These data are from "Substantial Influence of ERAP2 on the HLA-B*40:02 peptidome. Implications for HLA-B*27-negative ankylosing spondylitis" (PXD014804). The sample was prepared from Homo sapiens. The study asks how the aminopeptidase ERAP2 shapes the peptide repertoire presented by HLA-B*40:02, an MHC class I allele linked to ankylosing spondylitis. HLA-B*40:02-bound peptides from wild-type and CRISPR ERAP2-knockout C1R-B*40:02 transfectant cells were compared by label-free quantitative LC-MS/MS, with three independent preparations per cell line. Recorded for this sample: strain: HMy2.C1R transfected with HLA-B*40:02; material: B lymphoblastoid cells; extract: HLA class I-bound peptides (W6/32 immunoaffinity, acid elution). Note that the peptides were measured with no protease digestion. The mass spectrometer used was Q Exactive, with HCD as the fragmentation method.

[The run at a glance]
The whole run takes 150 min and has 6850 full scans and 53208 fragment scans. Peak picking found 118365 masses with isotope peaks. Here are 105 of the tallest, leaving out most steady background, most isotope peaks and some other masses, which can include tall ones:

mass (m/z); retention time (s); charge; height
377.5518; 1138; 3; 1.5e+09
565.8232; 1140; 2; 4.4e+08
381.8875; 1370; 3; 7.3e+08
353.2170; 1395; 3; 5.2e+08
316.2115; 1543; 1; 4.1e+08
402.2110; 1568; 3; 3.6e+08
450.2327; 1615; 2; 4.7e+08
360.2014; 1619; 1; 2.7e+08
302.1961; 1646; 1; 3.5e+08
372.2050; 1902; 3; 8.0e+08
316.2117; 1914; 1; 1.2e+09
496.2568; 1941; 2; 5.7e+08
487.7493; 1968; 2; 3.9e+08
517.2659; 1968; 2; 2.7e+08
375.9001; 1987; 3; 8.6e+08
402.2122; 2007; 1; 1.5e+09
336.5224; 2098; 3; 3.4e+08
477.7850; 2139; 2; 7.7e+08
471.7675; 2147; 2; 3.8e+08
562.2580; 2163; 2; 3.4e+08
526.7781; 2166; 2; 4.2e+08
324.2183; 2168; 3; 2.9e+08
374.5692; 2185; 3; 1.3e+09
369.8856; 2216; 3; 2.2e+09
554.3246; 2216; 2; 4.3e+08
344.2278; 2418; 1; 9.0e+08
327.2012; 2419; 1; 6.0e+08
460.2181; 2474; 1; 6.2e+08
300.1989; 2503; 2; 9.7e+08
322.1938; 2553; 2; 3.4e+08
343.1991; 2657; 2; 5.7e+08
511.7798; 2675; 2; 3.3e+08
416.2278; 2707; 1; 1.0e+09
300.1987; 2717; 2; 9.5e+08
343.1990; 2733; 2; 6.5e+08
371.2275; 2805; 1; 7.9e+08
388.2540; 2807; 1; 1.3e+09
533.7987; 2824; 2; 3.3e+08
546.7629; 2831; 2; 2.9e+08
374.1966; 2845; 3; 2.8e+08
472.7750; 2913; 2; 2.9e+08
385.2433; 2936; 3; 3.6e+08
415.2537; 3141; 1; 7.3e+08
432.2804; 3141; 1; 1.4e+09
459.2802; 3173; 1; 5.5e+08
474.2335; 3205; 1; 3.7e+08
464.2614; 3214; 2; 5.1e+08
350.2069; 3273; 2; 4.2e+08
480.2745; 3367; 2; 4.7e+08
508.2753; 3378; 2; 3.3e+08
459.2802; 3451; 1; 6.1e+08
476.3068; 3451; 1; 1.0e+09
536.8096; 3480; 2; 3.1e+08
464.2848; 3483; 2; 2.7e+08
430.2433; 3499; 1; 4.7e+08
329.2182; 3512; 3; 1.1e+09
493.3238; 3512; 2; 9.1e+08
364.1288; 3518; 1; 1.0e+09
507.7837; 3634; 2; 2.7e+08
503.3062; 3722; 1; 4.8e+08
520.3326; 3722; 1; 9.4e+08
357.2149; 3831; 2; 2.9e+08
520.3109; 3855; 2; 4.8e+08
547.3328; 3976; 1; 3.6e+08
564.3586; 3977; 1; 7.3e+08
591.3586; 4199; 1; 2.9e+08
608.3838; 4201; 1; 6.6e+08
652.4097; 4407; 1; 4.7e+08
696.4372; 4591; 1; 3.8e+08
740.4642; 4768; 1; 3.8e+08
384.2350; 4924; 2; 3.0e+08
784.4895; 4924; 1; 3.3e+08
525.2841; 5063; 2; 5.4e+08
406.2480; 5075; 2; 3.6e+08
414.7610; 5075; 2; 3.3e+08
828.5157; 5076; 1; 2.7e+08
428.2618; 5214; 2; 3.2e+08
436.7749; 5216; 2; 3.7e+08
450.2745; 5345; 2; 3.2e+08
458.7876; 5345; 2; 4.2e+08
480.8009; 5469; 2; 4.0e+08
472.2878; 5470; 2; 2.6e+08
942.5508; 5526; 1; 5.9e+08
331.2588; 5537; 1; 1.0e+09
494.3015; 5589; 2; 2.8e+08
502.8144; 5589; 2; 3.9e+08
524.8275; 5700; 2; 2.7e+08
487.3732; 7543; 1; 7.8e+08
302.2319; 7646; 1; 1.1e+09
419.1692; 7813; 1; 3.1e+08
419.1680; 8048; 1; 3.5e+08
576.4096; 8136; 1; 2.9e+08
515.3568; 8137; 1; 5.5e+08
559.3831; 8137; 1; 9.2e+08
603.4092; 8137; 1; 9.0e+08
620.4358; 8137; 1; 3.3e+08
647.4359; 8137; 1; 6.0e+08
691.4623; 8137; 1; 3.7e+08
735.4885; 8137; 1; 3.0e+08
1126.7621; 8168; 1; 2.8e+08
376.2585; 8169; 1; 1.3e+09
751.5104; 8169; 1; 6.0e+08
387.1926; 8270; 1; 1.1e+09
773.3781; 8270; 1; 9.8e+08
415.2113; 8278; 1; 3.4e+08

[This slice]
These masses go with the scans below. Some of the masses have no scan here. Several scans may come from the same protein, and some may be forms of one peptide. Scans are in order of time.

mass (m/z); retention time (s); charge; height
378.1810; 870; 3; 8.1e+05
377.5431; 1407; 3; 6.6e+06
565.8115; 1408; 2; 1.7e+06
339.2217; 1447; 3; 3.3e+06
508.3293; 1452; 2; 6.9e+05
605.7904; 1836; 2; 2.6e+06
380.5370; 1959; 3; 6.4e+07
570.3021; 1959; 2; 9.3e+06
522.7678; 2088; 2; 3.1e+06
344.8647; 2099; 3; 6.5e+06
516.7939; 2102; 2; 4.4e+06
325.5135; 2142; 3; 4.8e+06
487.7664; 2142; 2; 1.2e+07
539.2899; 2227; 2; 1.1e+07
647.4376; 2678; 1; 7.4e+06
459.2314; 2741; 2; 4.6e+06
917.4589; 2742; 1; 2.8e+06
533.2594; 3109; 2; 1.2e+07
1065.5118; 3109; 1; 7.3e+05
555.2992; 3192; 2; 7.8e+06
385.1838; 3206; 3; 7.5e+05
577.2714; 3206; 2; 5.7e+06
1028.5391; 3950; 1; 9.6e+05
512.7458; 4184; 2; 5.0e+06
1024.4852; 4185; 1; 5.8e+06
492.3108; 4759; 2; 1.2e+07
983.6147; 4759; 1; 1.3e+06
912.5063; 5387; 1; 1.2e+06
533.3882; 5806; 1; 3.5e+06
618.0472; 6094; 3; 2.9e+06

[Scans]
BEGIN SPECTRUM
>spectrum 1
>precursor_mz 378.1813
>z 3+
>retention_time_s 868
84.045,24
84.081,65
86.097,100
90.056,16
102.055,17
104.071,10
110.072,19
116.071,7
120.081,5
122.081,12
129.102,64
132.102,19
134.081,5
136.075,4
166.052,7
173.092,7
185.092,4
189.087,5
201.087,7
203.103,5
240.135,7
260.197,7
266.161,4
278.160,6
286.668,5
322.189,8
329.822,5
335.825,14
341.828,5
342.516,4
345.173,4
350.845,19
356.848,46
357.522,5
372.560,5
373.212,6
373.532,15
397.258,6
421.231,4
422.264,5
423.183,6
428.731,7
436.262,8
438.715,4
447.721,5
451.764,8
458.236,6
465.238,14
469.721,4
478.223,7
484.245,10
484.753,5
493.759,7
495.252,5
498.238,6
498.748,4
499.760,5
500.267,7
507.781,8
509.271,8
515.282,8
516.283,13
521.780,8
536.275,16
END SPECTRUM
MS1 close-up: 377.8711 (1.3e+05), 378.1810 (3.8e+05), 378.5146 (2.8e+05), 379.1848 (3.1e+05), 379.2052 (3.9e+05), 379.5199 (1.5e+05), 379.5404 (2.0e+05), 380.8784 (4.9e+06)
Fragment matches: 84.045 Imm-E-H2O, 84.081 Imm-K-NH3, 86.097 Imm-L/I, 102.055 Imm-E, 110.072 Imm-H, 132.102 y1, 260.197 y2, 356.848 prec-CH4SO(3+), 397.258 y3, 428.731 y7(2+), 484.245 y8-H2O(2+), 495.252 y4-NH3
Best match: M(ox)ESEKDHKL [95%]
Protein: Probable ATP-dependent RNA helicase DDX17 (DDX17, Q92841)

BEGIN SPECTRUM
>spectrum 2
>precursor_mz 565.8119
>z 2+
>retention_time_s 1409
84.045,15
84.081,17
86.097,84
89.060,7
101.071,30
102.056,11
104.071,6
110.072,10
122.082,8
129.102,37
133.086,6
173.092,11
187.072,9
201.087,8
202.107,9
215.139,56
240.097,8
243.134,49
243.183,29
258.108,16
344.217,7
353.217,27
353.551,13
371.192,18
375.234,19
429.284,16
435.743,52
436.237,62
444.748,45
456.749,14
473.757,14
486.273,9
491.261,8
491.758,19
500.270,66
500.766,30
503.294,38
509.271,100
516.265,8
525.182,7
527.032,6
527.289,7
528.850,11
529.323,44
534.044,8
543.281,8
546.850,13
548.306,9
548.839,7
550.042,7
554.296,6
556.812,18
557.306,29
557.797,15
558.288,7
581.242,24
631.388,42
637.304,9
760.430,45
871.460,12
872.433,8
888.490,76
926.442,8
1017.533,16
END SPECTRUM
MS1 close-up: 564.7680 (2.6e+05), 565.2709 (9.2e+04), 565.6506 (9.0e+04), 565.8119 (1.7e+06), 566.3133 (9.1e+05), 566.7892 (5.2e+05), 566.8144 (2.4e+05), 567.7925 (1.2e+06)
Fragment matches: 84.045 Imm-E-H2O, 84.081 Imm-K-NH3, 86.097 Imm-L/I, 101.071 Imm-Q, 102.056 Imm-E, 215.139 a2, 240.097 int(EQ-H2O), 243.134 b2, 258.108 int(EQ), 371.192 b3, 375.234 y3, 435.743 y7-H2O(2+), 436.237 y7-NH3(2+), 444.748 y7(2+), 456.749 b7(2+), 491.261 b8-H2O(2+), 503.294 y4, 509.271 y8(2+), 556.812 prec-H2O(2+), 631.388 y5, 760.430 y6, 871.460 y7-NH3, 888.490 y7, 1017.533 y8
Best match: IEQEKQRSL [90%]; or LEQEKQRLS [10%]
Protein: A-kinase anchor protein 13 (AKAP13, Q12802)

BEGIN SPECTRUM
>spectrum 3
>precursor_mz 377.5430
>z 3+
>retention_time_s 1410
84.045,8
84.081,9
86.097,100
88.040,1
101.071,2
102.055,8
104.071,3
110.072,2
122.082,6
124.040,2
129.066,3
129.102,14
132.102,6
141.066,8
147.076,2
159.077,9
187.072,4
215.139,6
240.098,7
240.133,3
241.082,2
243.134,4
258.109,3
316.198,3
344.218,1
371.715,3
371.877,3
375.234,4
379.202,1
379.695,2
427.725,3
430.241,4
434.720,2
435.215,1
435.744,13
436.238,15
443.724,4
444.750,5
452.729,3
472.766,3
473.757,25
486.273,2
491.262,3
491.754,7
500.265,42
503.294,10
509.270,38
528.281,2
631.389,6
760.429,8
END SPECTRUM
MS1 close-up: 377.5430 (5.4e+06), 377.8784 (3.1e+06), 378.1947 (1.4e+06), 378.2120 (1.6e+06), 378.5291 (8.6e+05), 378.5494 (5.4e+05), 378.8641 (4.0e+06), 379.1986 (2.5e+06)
The same neutral mass as scan 2, at another charge and at about the same time. Recurring here: that scan's b2, y3, y4, y5, y6, y7(2+) and y8(2+).
Fragment matches: 84.045 Imm-E-H2O, 84.081 Imm-K-NH3, 86.097 Imm-L/I, 101.071 Imm-Q, 102.055 Imm-E, 132.102 y1, 215.139 a2, 240.098 int(EQ-H2O), 243.134 b2, 258.109 int(EQ), 316.198 y5(2+), 371.715 y6-H2O(2+), 375.234 y3, 435.744 y7-H2O(2+), 436.238 y7-NH3(2+), 444.750 y7(2+), 491.262 b8-H2O(2+), 491.754 b8-NH3(2+), 500.265 b8(2+), 503.294 y4, 509.270 y8(2+), 631.389 y5, 760.429 y6
Best match: IEQEKQRSL [98%]
Protein: A-kinase anchor protein 13 (AKAP13, Q12802)

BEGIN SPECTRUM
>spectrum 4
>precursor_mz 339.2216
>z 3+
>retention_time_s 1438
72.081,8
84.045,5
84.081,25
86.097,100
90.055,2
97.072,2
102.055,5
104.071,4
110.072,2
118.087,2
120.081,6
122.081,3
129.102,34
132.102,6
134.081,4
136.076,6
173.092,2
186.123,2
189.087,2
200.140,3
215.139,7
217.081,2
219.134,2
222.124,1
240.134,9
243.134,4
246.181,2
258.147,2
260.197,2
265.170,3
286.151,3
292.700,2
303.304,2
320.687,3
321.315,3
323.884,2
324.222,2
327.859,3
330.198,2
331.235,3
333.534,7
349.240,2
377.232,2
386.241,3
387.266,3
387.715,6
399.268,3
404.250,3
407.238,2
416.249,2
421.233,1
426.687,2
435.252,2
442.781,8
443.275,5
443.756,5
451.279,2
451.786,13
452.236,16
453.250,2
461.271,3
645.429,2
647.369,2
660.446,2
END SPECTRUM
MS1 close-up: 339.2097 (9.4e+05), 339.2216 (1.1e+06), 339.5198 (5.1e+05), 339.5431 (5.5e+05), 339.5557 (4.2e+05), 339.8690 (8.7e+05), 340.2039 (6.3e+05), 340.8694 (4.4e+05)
Fragment matches: 84.045 Imm-E-H2O, 84.081 Imm-K-NH3, 86.097 Imm-L/I, 102.055 Imm-E, 132.102 y1, 186.123 int(GK), 215.139 a2, 219.134 y2, 240.134 int(EK-H2O), 243.134 b2, 258.147 int(EK), 330.198 y3-NH3, 386.241 y4-H2O, 387.266 y7(2+), 399.268 b7(2+), 404.250 y4, 442.781 b8(2+), 443.275 y8-NH3(2+), 451.786 y8(2+), 645.429 y6
Best match: LEKKIGKSI [95%]
Protein: Eukaryotic elongation factor 2 kinase (EEF2K, O00418)

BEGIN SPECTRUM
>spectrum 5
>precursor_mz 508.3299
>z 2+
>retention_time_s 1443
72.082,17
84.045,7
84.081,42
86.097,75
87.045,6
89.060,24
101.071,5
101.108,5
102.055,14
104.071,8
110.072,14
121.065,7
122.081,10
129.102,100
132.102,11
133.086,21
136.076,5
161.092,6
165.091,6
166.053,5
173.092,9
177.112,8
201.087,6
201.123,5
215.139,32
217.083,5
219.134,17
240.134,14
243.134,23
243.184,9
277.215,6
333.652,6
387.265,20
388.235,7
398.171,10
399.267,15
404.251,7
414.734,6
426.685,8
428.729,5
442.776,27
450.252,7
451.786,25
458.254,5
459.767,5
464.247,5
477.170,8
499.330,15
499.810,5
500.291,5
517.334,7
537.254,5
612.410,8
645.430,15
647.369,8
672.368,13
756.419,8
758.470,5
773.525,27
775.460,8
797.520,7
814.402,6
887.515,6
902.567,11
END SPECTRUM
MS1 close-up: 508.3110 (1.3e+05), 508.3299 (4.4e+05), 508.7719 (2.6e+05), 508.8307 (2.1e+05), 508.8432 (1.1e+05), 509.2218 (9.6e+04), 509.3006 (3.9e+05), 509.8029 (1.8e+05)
Same neutral mass as scan 4, at another charge and at about the same time. Recurring here: scan 4's b7(2+), b8(2+), y1, y2, y4, y6, y7(2+) and y8(2+).
Fragment matches: 84.045 Imm-E-H2O, 84.081 Imm-K-NH3, 86.097 Imm-L/I, 101.108 Imm-K, 102.055 Imm-E, 132.102 y1, 201.123 y2-H2O, 215.139 a2, 219.134 y2, 243.134 b2, 387.265 y7(2+), 399.267 b7(2+), 404.251 y4, 442.776 b8(2+), 451.786 y8(2+), 499.330 b4, 499.810 prec-NH3(2+), 517.334 y5, 612.410 b5, 645.430 y6, 773.525 y7, 797.520 b7, 902.567 y8
Best match: LEKKIGKSI [99%]
Protein: Eukaryotic elongation factor 2 kinase (EEF2K, O00418)

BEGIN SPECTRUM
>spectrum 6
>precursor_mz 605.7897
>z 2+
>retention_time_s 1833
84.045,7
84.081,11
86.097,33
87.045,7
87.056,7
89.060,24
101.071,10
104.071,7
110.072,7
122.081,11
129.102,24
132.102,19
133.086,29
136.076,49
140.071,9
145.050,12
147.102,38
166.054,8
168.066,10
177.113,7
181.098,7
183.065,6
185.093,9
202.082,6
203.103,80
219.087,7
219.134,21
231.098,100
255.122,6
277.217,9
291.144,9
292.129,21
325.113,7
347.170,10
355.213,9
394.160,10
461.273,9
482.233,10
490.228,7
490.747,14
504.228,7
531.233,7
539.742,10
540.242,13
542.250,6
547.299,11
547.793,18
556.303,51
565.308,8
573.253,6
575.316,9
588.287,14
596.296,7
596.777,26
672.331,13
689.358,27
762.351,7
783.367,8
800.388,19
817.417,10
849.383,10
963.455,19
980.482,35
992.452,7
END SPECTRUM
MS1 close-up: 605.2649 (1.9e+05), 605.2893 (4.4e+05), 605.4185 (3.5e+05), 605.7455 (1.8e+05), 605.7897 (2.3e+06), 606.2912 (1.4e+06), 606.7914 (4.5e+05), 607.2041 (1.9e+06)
Fragment matches: 84.045 Imm-E-H2O, 84.081 Imm-K-NH3, 86.097 Imm-L/I, 87.056 Imm-N, 101.071 Imm-Q, 132.102 y1, 136.076 Imm-Y, 202.082 int(NS), 203.103 a2, 219.134 y2, 231.098 b2, 292.129 int(YQ), 394.160 b3, 461.273 y4, 482.233 y8-NH3(2+), 490.747 y8(2+), 531.233 b9-H2O(2+), 540.242 b9(2+), 575.316 y5, 672.331 y6-NH3, 689.358 y6, 800.388 y7-NH3, 817.417 y7, 963.455 y8-NH3, 980.482 y8, 992.452 b8
Best match: TEYQNNKNSL [99%]
Protein: COMM domain-containing protein 3 (COMMD3, Q9UBI1)

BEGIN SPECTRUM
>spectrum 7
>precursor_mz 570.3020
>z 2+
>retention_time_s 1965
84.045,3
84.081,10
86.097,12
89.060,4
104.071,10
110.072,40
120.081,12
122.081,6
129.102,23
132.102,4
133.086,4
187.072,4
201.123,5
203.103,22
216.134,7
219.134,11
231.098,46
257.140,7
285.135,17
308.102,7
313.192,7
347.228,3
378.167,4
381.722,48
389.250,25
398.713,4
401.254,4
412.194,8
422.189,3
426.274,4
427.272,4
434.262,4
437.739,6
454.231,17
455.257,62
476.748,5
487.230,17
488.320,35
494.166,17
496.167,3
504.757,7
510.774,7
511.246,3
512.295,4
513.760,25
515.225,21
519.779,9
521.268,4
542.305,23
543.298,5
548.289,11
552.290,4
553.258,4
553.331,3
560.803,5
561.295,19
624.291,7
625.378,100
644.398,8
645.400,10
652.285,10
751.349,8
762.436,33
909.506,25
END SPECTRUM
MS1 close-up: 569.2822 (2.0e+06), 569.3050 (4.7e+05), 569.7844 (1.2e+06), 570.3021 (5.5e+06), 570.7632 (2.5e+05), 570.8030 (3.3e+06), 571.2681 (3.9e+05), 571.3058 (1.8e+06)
Fragment matches: 84.045 Imm-E-H2O, 86.097 Imm-L/I, 110.072 Imm-H, 120.081 Imm-F, 132.102 y1, 203.103 a2, 231.098 b2, 257.140 int(FH-CO), 285.135 int(FH), 313.192 y5(2+), 378.167 b3, 381.722 y6(2+), 389.250 y3, 454.231 b7(2+), 455.257 y7(2+), 487.230 a4, 488.320 y4, 504.757 b8(2+), 510.774 y8-H2O(2+), 515.225 b4, 519.779 y8(2+), 561.295 prec-H2O(2+), 624.291 a5, 625.378 y5, 652.285 b5, 751.349 b6, 762.436 y6, 909.506 y7
Best match: TEFHHVRTL [99%]
Protein: A-kinase anchor protein 13 (AKAP13, Q12802)

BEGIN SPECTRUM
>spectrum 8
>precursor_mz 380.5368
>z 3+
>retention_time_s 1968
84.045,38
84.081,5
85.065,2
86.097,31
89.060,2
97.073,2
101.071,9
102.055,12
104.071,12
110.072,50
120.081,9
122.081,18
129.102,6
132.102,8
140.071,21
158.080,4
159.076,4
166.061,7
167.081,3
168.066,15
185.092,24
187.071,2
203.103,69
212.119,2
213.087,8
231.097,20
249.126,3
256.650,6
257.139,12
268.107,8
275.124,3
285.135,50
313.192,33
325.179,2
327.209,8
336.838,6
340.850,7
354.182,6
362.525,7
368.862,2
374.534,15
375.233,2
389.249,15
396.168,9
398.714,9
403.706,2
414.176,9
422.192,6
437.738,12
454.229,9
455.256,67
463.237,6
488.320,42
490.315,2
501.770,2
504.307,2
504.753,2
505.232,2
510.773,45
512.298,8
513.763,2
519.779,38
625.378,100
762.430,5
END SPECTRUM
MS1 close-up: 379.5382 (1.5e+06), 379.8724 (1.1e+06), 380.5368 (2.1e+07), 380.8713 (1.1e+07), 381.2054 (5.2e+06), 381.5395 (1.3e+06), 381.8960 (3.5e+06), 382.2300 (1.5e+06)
The same neutral mass as scan 7, in a different charge state and at about the same time. The peaks in common include scan 7's y1, y3, y4, y5, y5(2+), y6, y7(2+) and y8(2+).
Fragment matches: 84.045 Imm-E-H2O, 86.097 Imm-L/I, 102.055 Imm-E, 110.072 Imm-H, 120.081 Imm-F, 132.102 y1, 203.103 a2, 213.087 b2-H2O, 231.097 b2, 257.139 int(FH-CO), 275.124 int(HH), 285.135 int(FH), 313.192 y5(2+), 374.534 prec-H2O(3+), 389.249 y3, 396.168 int(EFH-H2O), 414.176 int(EFH), 422.192 int(FHH), 454.229 b7(2+), 455.256 y7(2+), 488.320 y4, 504.753 b8(2+), 510.773 y8-H2O(2+), 519.779 y8(2+), 625.378 y5, 762.430 y6
Best match: TEFHHVRTL [99%]
Protein: A-kinase anchor protein 13 (AKAP13, Q12802)

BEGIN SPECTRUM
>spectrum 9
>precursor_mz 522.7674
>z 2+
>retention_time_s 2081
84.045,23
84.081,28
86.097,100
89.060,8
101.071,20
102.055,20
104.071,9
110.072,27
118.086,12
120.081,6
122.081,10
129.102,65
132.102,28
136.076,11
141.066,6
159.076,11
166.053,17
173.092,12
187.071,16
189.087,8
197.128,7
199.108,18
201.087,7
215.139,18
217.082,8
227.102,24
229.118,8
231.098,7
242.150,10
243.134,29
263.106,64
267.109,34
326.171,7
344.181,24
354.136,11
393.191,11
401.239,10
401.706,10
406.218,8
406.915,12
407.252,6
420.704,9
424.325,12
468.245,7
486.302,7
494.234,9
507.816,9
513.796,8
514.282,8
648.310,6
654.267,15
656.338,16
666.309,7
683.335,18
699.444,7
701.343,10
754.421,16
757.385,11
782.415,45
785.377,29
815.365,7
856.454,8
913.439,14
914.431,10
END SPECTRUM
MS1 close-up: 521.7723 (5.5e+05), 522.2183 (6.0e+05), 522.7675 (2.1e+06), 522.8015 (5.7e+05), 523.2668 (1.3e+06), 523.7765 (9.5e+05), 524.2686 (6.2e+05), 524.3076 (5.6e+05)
Fragment matches: 84.045 Imm-E-H2O, 86.097 Imm-L/I, 101.071 Imm-Q, 102.055 Imm-E, 132.102 y1, 215.139 a2, 242.150 y2-H2O, 243.134 b2, 393.191 b6(2+), 401.706 y6(2+), 656.338 b5, 757.385 a6, 785.377 b6, 913.439 b7, 914.431 y7-NH3
Best match: LEREQEQL [50%]
Protein: A-kinase anchor protein 13 (AKAP13, Q12802) (or a close relative), if the peptide is right

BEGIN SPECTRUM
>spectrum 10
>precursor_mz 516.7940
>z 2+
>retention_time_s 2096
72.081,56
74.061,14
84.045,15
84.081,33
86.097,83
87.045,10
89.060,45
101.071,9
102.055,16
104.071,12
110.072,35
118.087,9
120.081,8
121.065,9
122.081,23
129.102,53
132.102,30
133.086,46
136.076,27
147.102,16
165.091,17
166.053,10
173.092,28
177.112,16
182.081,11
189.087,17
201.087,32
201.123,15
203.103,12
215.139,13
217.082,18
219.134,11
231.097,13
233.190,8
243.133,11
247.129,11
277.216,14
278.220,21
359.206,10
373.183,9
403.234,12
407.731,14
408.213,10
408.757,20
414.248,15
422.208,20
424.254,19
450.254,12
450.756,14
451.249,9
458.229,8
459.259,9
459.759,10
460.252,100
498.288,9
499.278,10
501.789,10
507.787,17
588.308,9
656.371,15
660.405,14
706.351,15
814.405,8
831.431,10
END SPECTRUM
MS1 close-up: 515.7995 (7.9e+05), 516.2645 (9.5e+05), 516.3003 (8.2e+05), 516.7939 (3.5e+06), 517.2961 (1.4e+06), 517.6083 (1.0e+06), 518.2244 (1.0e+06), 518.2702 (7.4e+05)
Fragment matches: 74.061 Imm-T, 84.045 Imm-E-H2O, 86.097 Imm-L/I, 102.055 Imm-E, 132.102 y1, 189.087 a2, 201.123 y2-H2O, 217.082 b2, 219.134 y2, 373.183 b3, 407.731 b7(2+), 408.757 y7(2+), 451.249 b8(2+), 459.259 y4-NH3, 507.787 prec-H2O(2+), 660.405 y6
Best match: SERALTRSL [90%]
Protein: A-kinase anchor protein 13 (AKAP13, Q12802)

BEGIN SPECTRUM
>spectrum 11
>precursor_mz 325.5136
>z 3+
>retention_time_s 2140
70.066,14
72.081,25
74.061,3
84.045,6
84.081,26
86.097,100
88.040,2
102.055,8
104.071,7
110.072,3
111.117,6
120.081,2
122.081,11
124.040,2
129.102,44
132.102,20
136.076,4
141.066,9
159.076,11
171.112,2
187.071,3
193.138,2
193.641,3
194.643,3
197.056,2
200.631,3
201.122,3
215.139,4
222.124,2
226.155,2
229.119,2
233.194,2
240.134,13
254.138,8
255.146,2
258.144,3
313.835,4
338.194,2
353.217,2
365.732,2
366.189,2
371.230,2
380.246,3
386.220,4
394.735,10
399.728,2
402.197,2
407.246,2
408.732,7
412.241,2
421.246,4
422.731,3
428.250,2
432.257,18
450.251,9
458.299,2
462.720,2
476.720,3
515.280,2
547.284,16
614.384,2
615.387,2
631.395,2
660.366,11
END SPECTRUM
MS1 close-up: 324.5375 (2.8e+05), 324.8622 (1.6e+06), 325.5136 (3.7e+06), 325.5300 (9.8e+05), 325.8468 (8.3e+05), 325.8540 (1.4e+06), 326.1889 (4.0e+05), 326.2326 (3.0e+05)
Fragment matches: 84.045 Imm-E-H2O, 84.081 Imm-K-NH3, 86.097 Imm-L/I, 88.040 Imm-D, 102.055 Imm-E, 132.102 y1, 159.076 a2, 187.071 b2, 201.122 y2-H2O, 229.119 int(LD), 240.134 int(EK-H2O), 258.144 int(EK), 353.217 int(EKL-H2O), 371.230 int(EKL), 386.220 y7-NH3(2+), 394.735 y7(2+), 428.250 b4, 432.257 y4, 450.251 y8-H2O(2+), 547.284 y5, 660.366 y6
Best match: GEKLDGRSL [99%]
Protein: RING-type E3 ubiquitin-protein ligase PPIL2 (PPIL2, Q13356)

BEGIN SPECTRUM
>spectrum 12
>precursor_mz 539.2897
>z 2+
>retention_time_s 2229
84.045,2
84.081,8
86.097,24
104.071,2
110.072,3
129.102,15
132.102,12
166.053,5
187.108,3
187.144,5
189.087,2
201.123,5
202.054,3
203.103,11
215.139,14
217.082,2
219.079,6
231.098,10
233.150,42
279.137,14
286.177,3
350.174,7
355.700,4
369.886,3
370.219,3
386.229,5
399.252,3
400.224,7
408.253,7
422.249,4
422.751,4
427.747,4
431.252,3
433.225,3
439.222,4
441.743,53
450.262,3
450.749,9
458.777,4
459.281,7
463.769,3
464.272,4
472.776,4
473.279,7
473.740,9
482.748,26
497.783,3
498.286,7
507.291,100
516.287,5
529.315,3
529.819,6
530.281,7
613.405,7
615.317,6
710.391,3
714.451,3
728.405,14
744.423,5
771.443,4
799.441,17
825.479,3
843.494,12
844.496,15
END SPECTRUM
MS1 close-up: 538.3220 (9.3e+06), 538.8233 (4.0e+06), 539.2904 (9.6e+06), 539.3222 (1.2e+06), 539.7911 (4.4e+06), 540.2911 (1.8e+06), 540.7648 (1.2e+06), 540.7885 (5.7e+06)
Fragment matches: 84.045 Imm-E-H2O, 84.081 Imm-K-NH3, 86.097 Imm-L/I, 132.102 y1, 189.087 a2, 215.139 y2-CH4SO, 217.082 b2, 279.137 y2, 286.177 y3-CH4SO, 350.174 y3, 355.700 b6-H2O(2+), 399.252 y7-CH4SO(2+), 400.224 b7(2+), 431.252 y7(2+), 473.740 b8(2+), 507.291 prec-CH4SO(2+), 530.281 prec-H2O(2+), 615.317 b5, 710.391 b6-H2O, 728.405 b6, 771.443 a7, 799.441 b7
Best match: SERNKLAM(ox)L [99%]
Protein: eIF5-mimic protein 2 (BZW1, Q7L1Q6)

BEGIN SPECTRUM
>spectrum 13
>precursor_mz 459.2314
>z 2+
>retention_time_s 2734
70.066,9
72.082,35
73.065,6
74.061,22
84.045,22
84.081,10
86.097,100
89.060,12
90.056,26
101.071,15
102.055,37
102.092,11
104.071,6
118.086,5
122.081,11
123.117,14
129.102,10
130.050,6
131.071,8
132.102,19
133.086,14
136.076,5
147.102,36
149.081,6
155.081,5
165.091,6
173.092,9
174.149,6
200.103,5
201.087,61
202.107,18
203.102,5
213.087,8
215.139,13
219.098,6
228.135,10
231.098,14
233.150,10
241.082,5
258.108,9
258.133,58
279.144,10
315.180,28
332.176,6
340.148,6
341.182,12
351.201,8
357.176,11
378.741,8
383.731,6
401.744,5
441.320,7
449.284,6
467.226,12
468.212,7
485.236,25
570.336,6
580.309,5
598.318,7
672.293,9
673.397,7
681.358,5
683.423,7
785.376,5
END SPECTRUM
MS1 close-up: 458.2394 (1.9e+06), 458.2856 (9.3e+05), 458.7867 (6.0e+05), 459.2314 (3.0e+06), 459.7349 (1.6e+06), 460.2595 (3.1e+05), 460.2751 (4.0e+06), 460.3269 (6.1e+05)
Fragment matches: 72.082 Imm-V, 74.061 Imm-T, 84.045 Imm-E-H2O, 86.097 Imm-L/I, 90.056 y1, 101.071 a1, 102.055 Imm-E, 201.087 y2-H2O, 219.098 y2, 241.082 b2-NH3, 258.108 b2, 340.148 b3-NH3, 357.176 b3, 467.226 b4-H2O, 468.212 b4-NH3, 485.236 b4, 580.309 b5-H2O, 598.318 b5, 681.358 b6-H2O
Best match: QEVQITEA [99%]
Protein: Ribonucleoside-diphosphate reductase subunit M2 (RRM2, P31350)

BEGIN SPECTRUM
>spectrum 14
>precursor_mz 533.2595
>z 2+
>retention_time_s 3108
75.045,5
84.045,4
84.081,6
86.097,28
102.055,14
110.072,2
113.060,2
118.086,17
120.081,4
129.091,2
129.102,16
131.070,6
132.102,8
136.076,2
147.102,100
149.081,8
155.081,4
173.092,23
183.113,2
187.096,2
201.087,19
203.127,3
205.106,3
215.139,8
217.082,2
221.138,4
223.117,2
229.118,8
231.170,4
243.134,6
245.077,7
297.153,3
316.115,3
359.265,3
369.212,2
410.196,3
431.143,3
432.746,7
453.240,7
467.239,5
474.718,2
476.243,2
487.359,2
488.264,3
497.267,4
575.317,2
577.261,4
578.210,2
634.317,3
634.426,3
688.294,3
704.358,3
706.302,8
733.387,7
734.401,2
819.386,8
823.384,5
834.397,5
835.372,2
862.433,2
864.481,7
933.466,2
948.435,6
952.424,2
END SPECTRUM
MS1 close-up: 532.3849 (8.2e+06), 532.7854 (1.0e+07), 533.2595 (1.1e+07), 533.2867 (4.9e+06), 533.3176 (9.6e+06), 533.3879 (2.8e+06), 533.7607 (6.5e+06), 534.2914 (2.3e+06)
Fragment matches: 84.045 Imm-E-H2O, 84.081 Imm-K-NH3, 86.097 Imm-L/I, 102.055 Imm-E, 118.086 y1, 120.081 Imm-F, 215.139 a2, 229.118 y2-H2O, 243.134 b2, 410.196 b7(2+), 474.718 b8(2+), 575.317 b5, 704.358 b6, 819.386 b7, 823.384 y7, 948.435 b8, 952.424 y8
Best match: LEKGFEDEV [99%]
Protein: eIF5-mimic protein 2 (BZW1, Q7L1Q6)

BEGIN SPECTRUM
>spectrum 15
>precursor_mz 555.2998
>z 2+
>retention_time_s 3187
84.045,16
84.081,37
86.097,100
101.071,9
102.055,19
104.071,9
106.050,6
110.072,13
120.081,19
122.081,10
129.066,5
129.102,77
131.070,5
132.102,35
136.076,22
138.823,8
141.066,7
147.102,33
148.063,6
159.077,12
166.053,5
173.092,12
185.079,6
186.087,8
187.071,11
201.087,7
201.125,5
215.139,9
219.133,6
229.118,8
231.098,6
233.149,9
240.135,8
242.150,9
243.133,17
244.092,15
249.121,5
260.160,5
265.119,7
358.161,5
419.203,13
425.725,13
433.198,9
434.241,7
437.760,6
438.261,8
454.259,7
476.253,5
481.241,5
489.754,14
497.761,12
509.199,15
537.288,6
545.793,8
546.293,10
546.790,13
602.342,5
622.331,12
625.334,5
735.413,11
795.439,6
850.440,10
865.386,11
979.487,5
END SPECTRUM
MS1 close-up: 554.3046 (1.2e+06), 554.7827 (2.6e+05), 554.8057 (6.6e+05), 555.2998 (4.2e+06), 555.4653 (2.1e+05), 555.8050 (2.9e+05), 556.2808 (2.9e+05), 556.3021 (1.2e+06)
Fragment matches: 84.045 Imm-E-H2O, 84.081 Imm-K-NH3, 86.097 Imm-L/I, 101.071 Imm-Q, 102.055 Imm-E, 110.072 Imm-H, 132.102 y1, 159.077 a2, 187.071 b2, 242.150 y2-H2O, 243.133 y2-NH3, 260.160 y2, 358.161 y3-NH3, 425.725 b8(2+), 481.241 b9-NH3(2+), 489.754 b9(2+), 546.293 prec-H2O(2+), 546.790 prec-NH3(2+), 622.331 b6, 625.334 y5, 735.413 b7, 795.439 y7, 850.440 b8
Best match: GEKGLHIDQL [99%]
Protein: Cullin-9 (CUL9, Q8IWT3)

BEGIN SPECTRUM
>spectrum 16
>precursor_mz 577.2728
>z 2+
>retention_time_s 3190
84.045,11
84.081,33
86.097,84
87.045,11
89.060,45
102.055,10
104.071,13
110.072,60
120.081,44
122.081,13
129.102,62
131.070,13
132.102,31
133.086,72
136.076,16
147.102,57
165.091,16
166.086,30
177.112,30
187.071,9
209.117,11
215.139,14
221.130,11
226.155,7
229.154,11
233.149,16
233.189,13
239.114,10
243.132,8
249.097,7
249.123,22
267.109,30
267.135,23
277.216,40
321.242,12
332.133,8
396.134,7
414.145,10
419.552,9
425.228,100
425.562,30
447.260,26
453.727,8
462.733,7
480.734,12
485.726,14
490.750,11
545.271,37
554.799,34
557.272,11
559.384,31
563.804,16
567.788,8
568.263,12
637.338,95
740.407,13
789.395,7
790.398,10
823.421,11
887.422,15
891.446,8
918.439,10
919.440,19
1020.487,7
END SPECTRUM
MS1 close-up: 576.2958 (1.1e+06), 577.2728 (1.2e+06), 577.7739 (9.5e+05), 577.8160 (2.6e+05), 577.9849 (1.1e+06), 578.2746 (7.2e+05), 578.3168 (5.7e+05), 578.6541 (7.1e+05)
Fragment matches: 84.045 Imm-E-H2O, 84.081 Imm-K-NH3, 102.055 Imm-E, 110.072 Imm-H, 120.081 Imm-F, 166.086 y1, 239.114 a2, 249.097 b2-H2O, 249.123 y2-H2O, 267.109 b2, 267.135 y2, 396.134 b3-H2O, 414.145 b3, 485.726 b8-H2O(2+), 545.271 prec-CH4SO(2+), 568.263 prec-H2O(2+), 740.407 y6, 887.422 b7
Best match: HEM(ox)PKTFTF [99%]
Protein: Kinesin-like protein KIF3B (KIF3B, O15066)

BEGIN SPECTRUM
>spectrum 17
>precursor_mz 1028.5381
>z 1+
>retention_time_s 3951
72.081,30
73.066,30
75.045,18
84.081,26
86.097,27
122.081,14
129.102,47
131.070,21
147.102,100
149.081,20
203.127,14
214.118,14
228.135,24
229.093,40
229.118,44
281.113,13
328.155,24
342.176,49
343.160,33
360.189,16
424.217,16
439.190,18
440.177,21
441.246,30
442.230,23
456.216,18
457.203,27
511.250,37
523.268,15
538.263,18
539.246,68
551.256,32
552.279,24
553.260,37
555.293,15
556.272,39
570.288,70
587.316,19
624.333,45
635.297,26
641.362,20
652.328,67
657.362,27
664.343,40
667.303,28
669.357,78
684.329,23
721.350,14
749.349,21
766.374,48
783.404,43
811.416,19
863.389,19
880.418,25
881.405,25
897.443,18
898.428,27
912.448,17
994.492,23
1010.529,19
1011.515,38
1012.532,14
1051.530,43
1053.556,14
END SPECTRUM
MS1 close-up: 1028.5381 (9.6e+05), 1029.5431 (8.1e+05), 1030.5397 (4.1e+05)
Fragment matches: 72.081 Imm-V, 86.097 Imm-L/I, 228.135 y2-H2O, 229.118 b2, 342.176 y3-H2O, 343.160 int(EVN), 360.189 y3, 424.217 b4-H2O, 441.246 int(VNNL), 442.230 b4, 457.203 int(EVNN), 538.263 b5-H2O, 539.246 b5-NH3, 556.272 b5, 570.288 y5-NH3, 587.316 y5, 641.362 a6, 652.328 b6-NH3, 669.357 b6, 684.329 y6-NH3, 766.374 b7-NH3, 783.404 b7, 880.418 b8-NH3, 897.443 b8, 912.448 y8-NH3, 1010.529 prec-H2O, 1011.515 prec-NH3
Best match: VEVNNLNNL [99%]
Protein: Eukaryotic translation initiation factor 4E-binding protein 2 (EIF4EBP2, Q13542)

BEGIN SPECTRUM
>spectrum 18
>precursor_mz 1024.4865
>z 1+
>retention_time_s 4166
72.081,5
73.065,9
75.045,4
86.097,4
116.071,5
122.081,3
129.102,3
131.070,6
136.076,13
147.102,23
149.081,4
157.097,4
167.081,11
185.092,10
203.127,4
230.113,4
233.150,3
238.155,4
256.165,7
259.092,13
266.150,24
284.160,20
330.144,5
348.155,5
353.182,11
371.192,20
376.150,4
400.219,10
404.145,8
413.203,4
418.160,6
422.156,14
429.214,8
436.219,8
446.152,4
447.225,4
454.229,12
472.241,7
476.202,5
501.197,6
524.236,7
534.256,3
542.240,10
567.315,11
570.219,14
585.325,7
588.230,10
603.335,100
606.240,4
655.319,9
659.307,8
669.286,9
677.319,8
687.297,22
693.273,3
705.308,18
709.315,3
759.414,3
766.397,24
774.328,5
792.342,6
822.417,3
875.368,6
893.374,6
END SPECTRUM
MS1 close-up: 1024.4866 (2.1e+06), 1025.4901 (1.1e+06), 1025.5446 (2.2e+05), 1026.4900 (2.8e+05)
Fragment matches: 72.081 Imm-V, 86.097 Imm-L/I, 136.076 Imm-Y, 157.097 int(PS-CO), 167.081 int(PS-H2O), 185.092 int(PS), 233.150 y2, 259.092 b2, 266.150 int(PSV-H2O), 284.160 int(PSV), 330.144 int(YPS-H2O), 348.155 int(YPS), 371.192 int(PSVS), 422.156 b3, 447.225 int(YPSV), 472.241 int(PSVST), 501.197 b4-H2O, 585.325 y6-H2O, 588.230 b5-H2O, 603.335 y6, 606.240 b5, 677.319 a6, 687.297 b6-H2O, 705.308 b6, 766.397 y7, 774.328 b7-H2O, 792.342 b7
Best match: EEYPSVSTL [99%]
Protein: Zinc finger and BTB domain-containing protein 11 (ZBTB11, O95625)

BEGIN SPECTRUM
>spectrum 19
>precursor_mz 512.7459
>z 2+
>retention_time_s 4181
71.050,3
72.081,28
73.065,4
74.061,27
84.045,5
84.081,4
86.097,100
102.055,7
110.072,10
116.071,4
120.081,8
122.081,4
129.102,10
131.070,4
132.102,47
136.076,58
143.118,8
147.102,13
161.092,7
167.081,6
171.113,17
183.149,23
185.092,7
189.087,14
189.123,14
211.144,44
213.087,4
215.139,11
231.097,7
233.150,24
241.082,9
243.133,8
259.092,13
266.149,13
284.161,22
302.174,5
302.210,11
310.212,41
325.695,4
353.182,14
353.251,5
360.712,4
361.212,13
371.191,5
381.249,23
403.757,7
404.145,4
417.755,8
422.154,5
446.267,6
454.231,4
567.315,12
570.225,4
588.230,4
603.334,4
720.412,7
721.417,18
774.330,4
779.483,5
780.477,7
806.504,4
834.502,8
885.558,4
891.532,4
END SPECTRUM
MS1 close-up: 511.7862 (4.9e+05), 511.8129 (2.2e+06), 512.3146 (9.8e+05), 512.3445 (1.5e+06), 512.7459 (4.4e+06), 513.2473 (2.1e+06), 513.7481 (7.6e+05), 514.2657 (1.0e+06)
Same neutral mass as scan 18, at another charge and at about the same time. Recurring here: scan 18's b2, b3, y2 and y6.
Fragment matches: 72.081 Imm-V, 74.061 Imm-T, 84.045 Imm-E-H2O, 86.097 Imm-L/I, 102.055 a1, 132.102 y1, 136.076 Imm-Y, 215.139 y2-H2O, 231.097 a2, 233.150 y2, 241.082 b2-H2O, 259.092 b2, 266.149 int(PSV-H2O), 284.161 int(PSV), 302.174 y3-H2O, 371.191 int(PSVS), 404.145 b3-H2O, 422.154 b3, 588.230 b5-H2O, 603.334 y6, 774.330 b7-H2O
Best match: EEYPSVSTL [95%]
Protein: Zinc finger and BTB domain-containing protein 11 (ZBTB11, O95625)

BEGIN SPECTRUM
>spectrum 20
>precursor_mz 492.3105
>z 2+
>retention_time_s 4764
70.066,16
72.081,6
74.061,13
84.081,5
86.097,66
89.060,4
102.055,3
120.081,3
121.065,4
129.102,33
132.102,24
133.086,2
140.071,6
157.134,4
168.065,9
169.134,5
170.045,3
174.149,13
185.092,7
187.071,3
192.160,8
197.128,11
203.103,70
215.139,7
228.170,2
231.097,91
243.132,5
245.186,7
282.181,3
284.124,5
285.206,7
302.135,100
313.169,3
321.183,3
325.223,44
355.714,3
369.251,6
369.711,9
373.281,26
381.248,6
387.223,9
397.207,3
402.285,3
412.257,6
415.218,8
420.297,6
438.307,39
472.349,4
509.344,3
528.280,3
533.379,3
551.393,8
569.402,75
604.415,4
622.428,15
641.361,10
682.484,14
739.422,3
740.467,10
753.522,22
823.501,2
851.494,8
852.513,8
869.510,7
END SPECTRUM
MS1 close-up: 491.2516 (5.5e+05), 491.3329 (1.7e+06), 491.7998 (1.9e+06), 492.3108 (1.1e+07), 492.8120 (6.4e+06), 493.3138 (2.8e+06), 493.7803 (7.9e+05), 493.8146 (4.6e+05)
Fragment matches: 70.066 Imm-P, 72.081 Imm-V, 74.061 a1, 84.081 Imm-K-NH3, 86.097 Imm-L/I, 102.055 Imm-E, 132.102 y1, 169.134 int(PV-CO), 197.128 int(PV), 203.103 a2, 228.170 int(VK), 231.097 b2, 245.186 y2, 282.181 int(ALP), 284.124 b3-H2O, 285.206 y5(2+), 302.135 b3, 325.223 int(PVK), 373.281 y3, 381.248 int(ALPV), 387.223 a4, 397.207 b4-H2O, 415.218 b4, 438.307 int(LPVK), 472.349 y4, 569.402 y5, 682.484 y6, 753.522 y7, 852.513 b8
Best match: TEALPVKLI [99%]
Protein: Ribonucleoside-diphosphate reductase subunit M2 (RRM2, P31350)

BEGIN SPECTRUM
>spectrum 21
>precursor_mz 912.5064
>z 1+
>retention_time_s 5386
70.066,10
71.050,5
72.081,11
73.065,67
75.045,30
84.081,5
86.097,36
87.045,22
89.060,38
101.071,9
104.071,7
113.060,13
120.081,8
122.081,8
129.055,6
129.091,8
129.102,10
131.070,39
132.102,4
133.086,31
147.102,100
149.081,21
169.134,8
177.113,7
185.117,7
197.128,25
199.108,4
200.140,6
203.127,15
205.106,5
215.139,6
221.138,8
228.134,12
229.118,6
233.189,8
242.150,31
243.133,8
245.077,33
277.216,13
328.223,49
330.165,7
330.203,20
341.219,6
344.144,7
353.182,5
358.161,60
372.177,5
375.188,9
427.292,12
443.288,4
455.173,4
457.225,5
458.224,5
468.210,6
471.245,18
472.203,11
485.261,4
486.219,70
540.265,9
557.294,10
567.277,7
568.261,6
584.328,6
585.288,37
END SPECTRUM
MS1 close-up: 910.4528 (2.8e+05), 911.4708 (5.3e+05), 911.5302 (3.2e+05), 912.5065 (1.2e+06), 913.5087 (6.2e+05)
Fragment matches: 70.066 Imm-P, 72.081 Imm-V, 86.097 Imm-L/I, 101.071 Imm-Q, 132.102 y1, 245.077 b2, 328.223 y3, 330.165 a3, 341.219 int(IQV), 358.161 b3, 427.292 y4, 458.224 a4, 468.210 b4-H2O, 486.219 b4, 557.294 a5, 567.277 b5-H2O, 568.261 b5-NH3, 585.288 b5
Best match: DEIQVPVL [98%]
Protein: Rab3 GTPase-activating protein non-catalytic subunit (RAB3GAP2, Q9H2M9)

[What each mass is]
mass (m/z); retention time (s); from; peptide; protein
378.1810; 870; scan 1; M(ox)ESEKDHKL; DDX17
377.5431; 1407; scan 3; IEQEKQRSL; AKAP13
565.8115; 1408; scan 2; IEQEKQRSL; AKAP13
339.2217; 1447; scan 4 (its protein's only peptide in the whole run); LEKKIGKSI; EEF2K (rests on one peptide)
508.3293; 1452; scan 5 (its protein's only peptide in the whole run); LEKKIGKSI; EEF2K (rests on one peptide)
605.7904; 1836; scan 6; TEYQNNKNSL; COMMD3
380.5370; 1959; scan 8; TEFHHVRTL; AKAP13
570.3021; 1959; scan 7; TEFHHVRTL; AKAP13
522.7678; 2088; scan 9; LEREQEQL (uncertain); AKAP13 (or a close relative), if the peptide is right
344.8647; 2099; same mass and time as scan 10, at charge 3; SERALTRSL; AKAP13
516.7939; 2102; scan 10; SERALTRSL; AKAP13
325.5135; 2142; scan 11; GEKLDGRSL; PPIL2
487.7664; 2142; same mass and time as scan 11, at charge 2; GEKLDGRSL; PPIL2
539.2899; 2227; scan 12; SERNKLAM(ox)L; BZW1
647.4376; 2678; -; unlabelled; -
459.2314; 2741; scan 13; QEVQITEA; RRM2
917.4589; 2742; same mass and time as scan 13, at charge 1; QEVQITEA; RRM2
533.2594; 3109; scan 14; LEKGFEDEV; BZW1
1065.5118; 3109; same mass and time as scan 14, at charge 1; LEKGFEDEV; BZW1
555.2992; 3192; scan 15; GEKGLHIDQL; CUL9
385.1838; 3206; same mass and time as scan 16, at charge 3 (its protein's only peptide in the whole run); HEM(ox)PKTFTF; KIF3B (rests on one peptide)
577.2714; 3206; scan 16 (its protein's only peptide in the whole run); HEM(ox)PKTFTF; KIF3B (rests on one peptide)
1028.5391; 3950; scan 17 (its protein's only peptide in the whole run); VEVNNLNNL; EIF4EBP2 (rests on one peptide)
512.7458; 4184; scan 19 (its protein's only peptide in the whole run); EEYPSVSTL; ZBTB11 (rests on one peptide)
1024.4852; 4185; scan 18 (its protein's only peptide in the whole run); EEYPSVSTL; ZBTB11 (rests on one peptide)
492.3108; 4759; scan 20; TEALPVKLI; RRM2
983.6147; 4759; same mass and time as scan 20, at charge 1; TEALPVKLI; RRM2
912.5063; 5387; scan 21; DEIQVPVL; RAB3GAP2
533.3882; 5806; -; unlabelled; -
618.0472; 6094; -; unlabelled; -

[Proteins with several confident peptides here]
- Scans 2, 3, 7, 8 and 10: 3 peptides of A-kinase anchor protein 13 (AKAP13, Q12802). These scans cover residues 2005-2013, 2554-2562 and 2569-2577 of its 2813 residues. Scan 9 may belong here too.
- Scans 12 and 14: 2 peptides of eIF5-mimic protein 2 (BZW1, Q7L1Q6). These scans cover residues 124-132 and 145-153 of its 419 residues.
- Scans 13 and 20: 2 peptides of Ribonucleoside-diphosphate reductase subunit M2 (RRM2, P31350). These scans cover residues 151-158 and 305-313 of its 389 residues.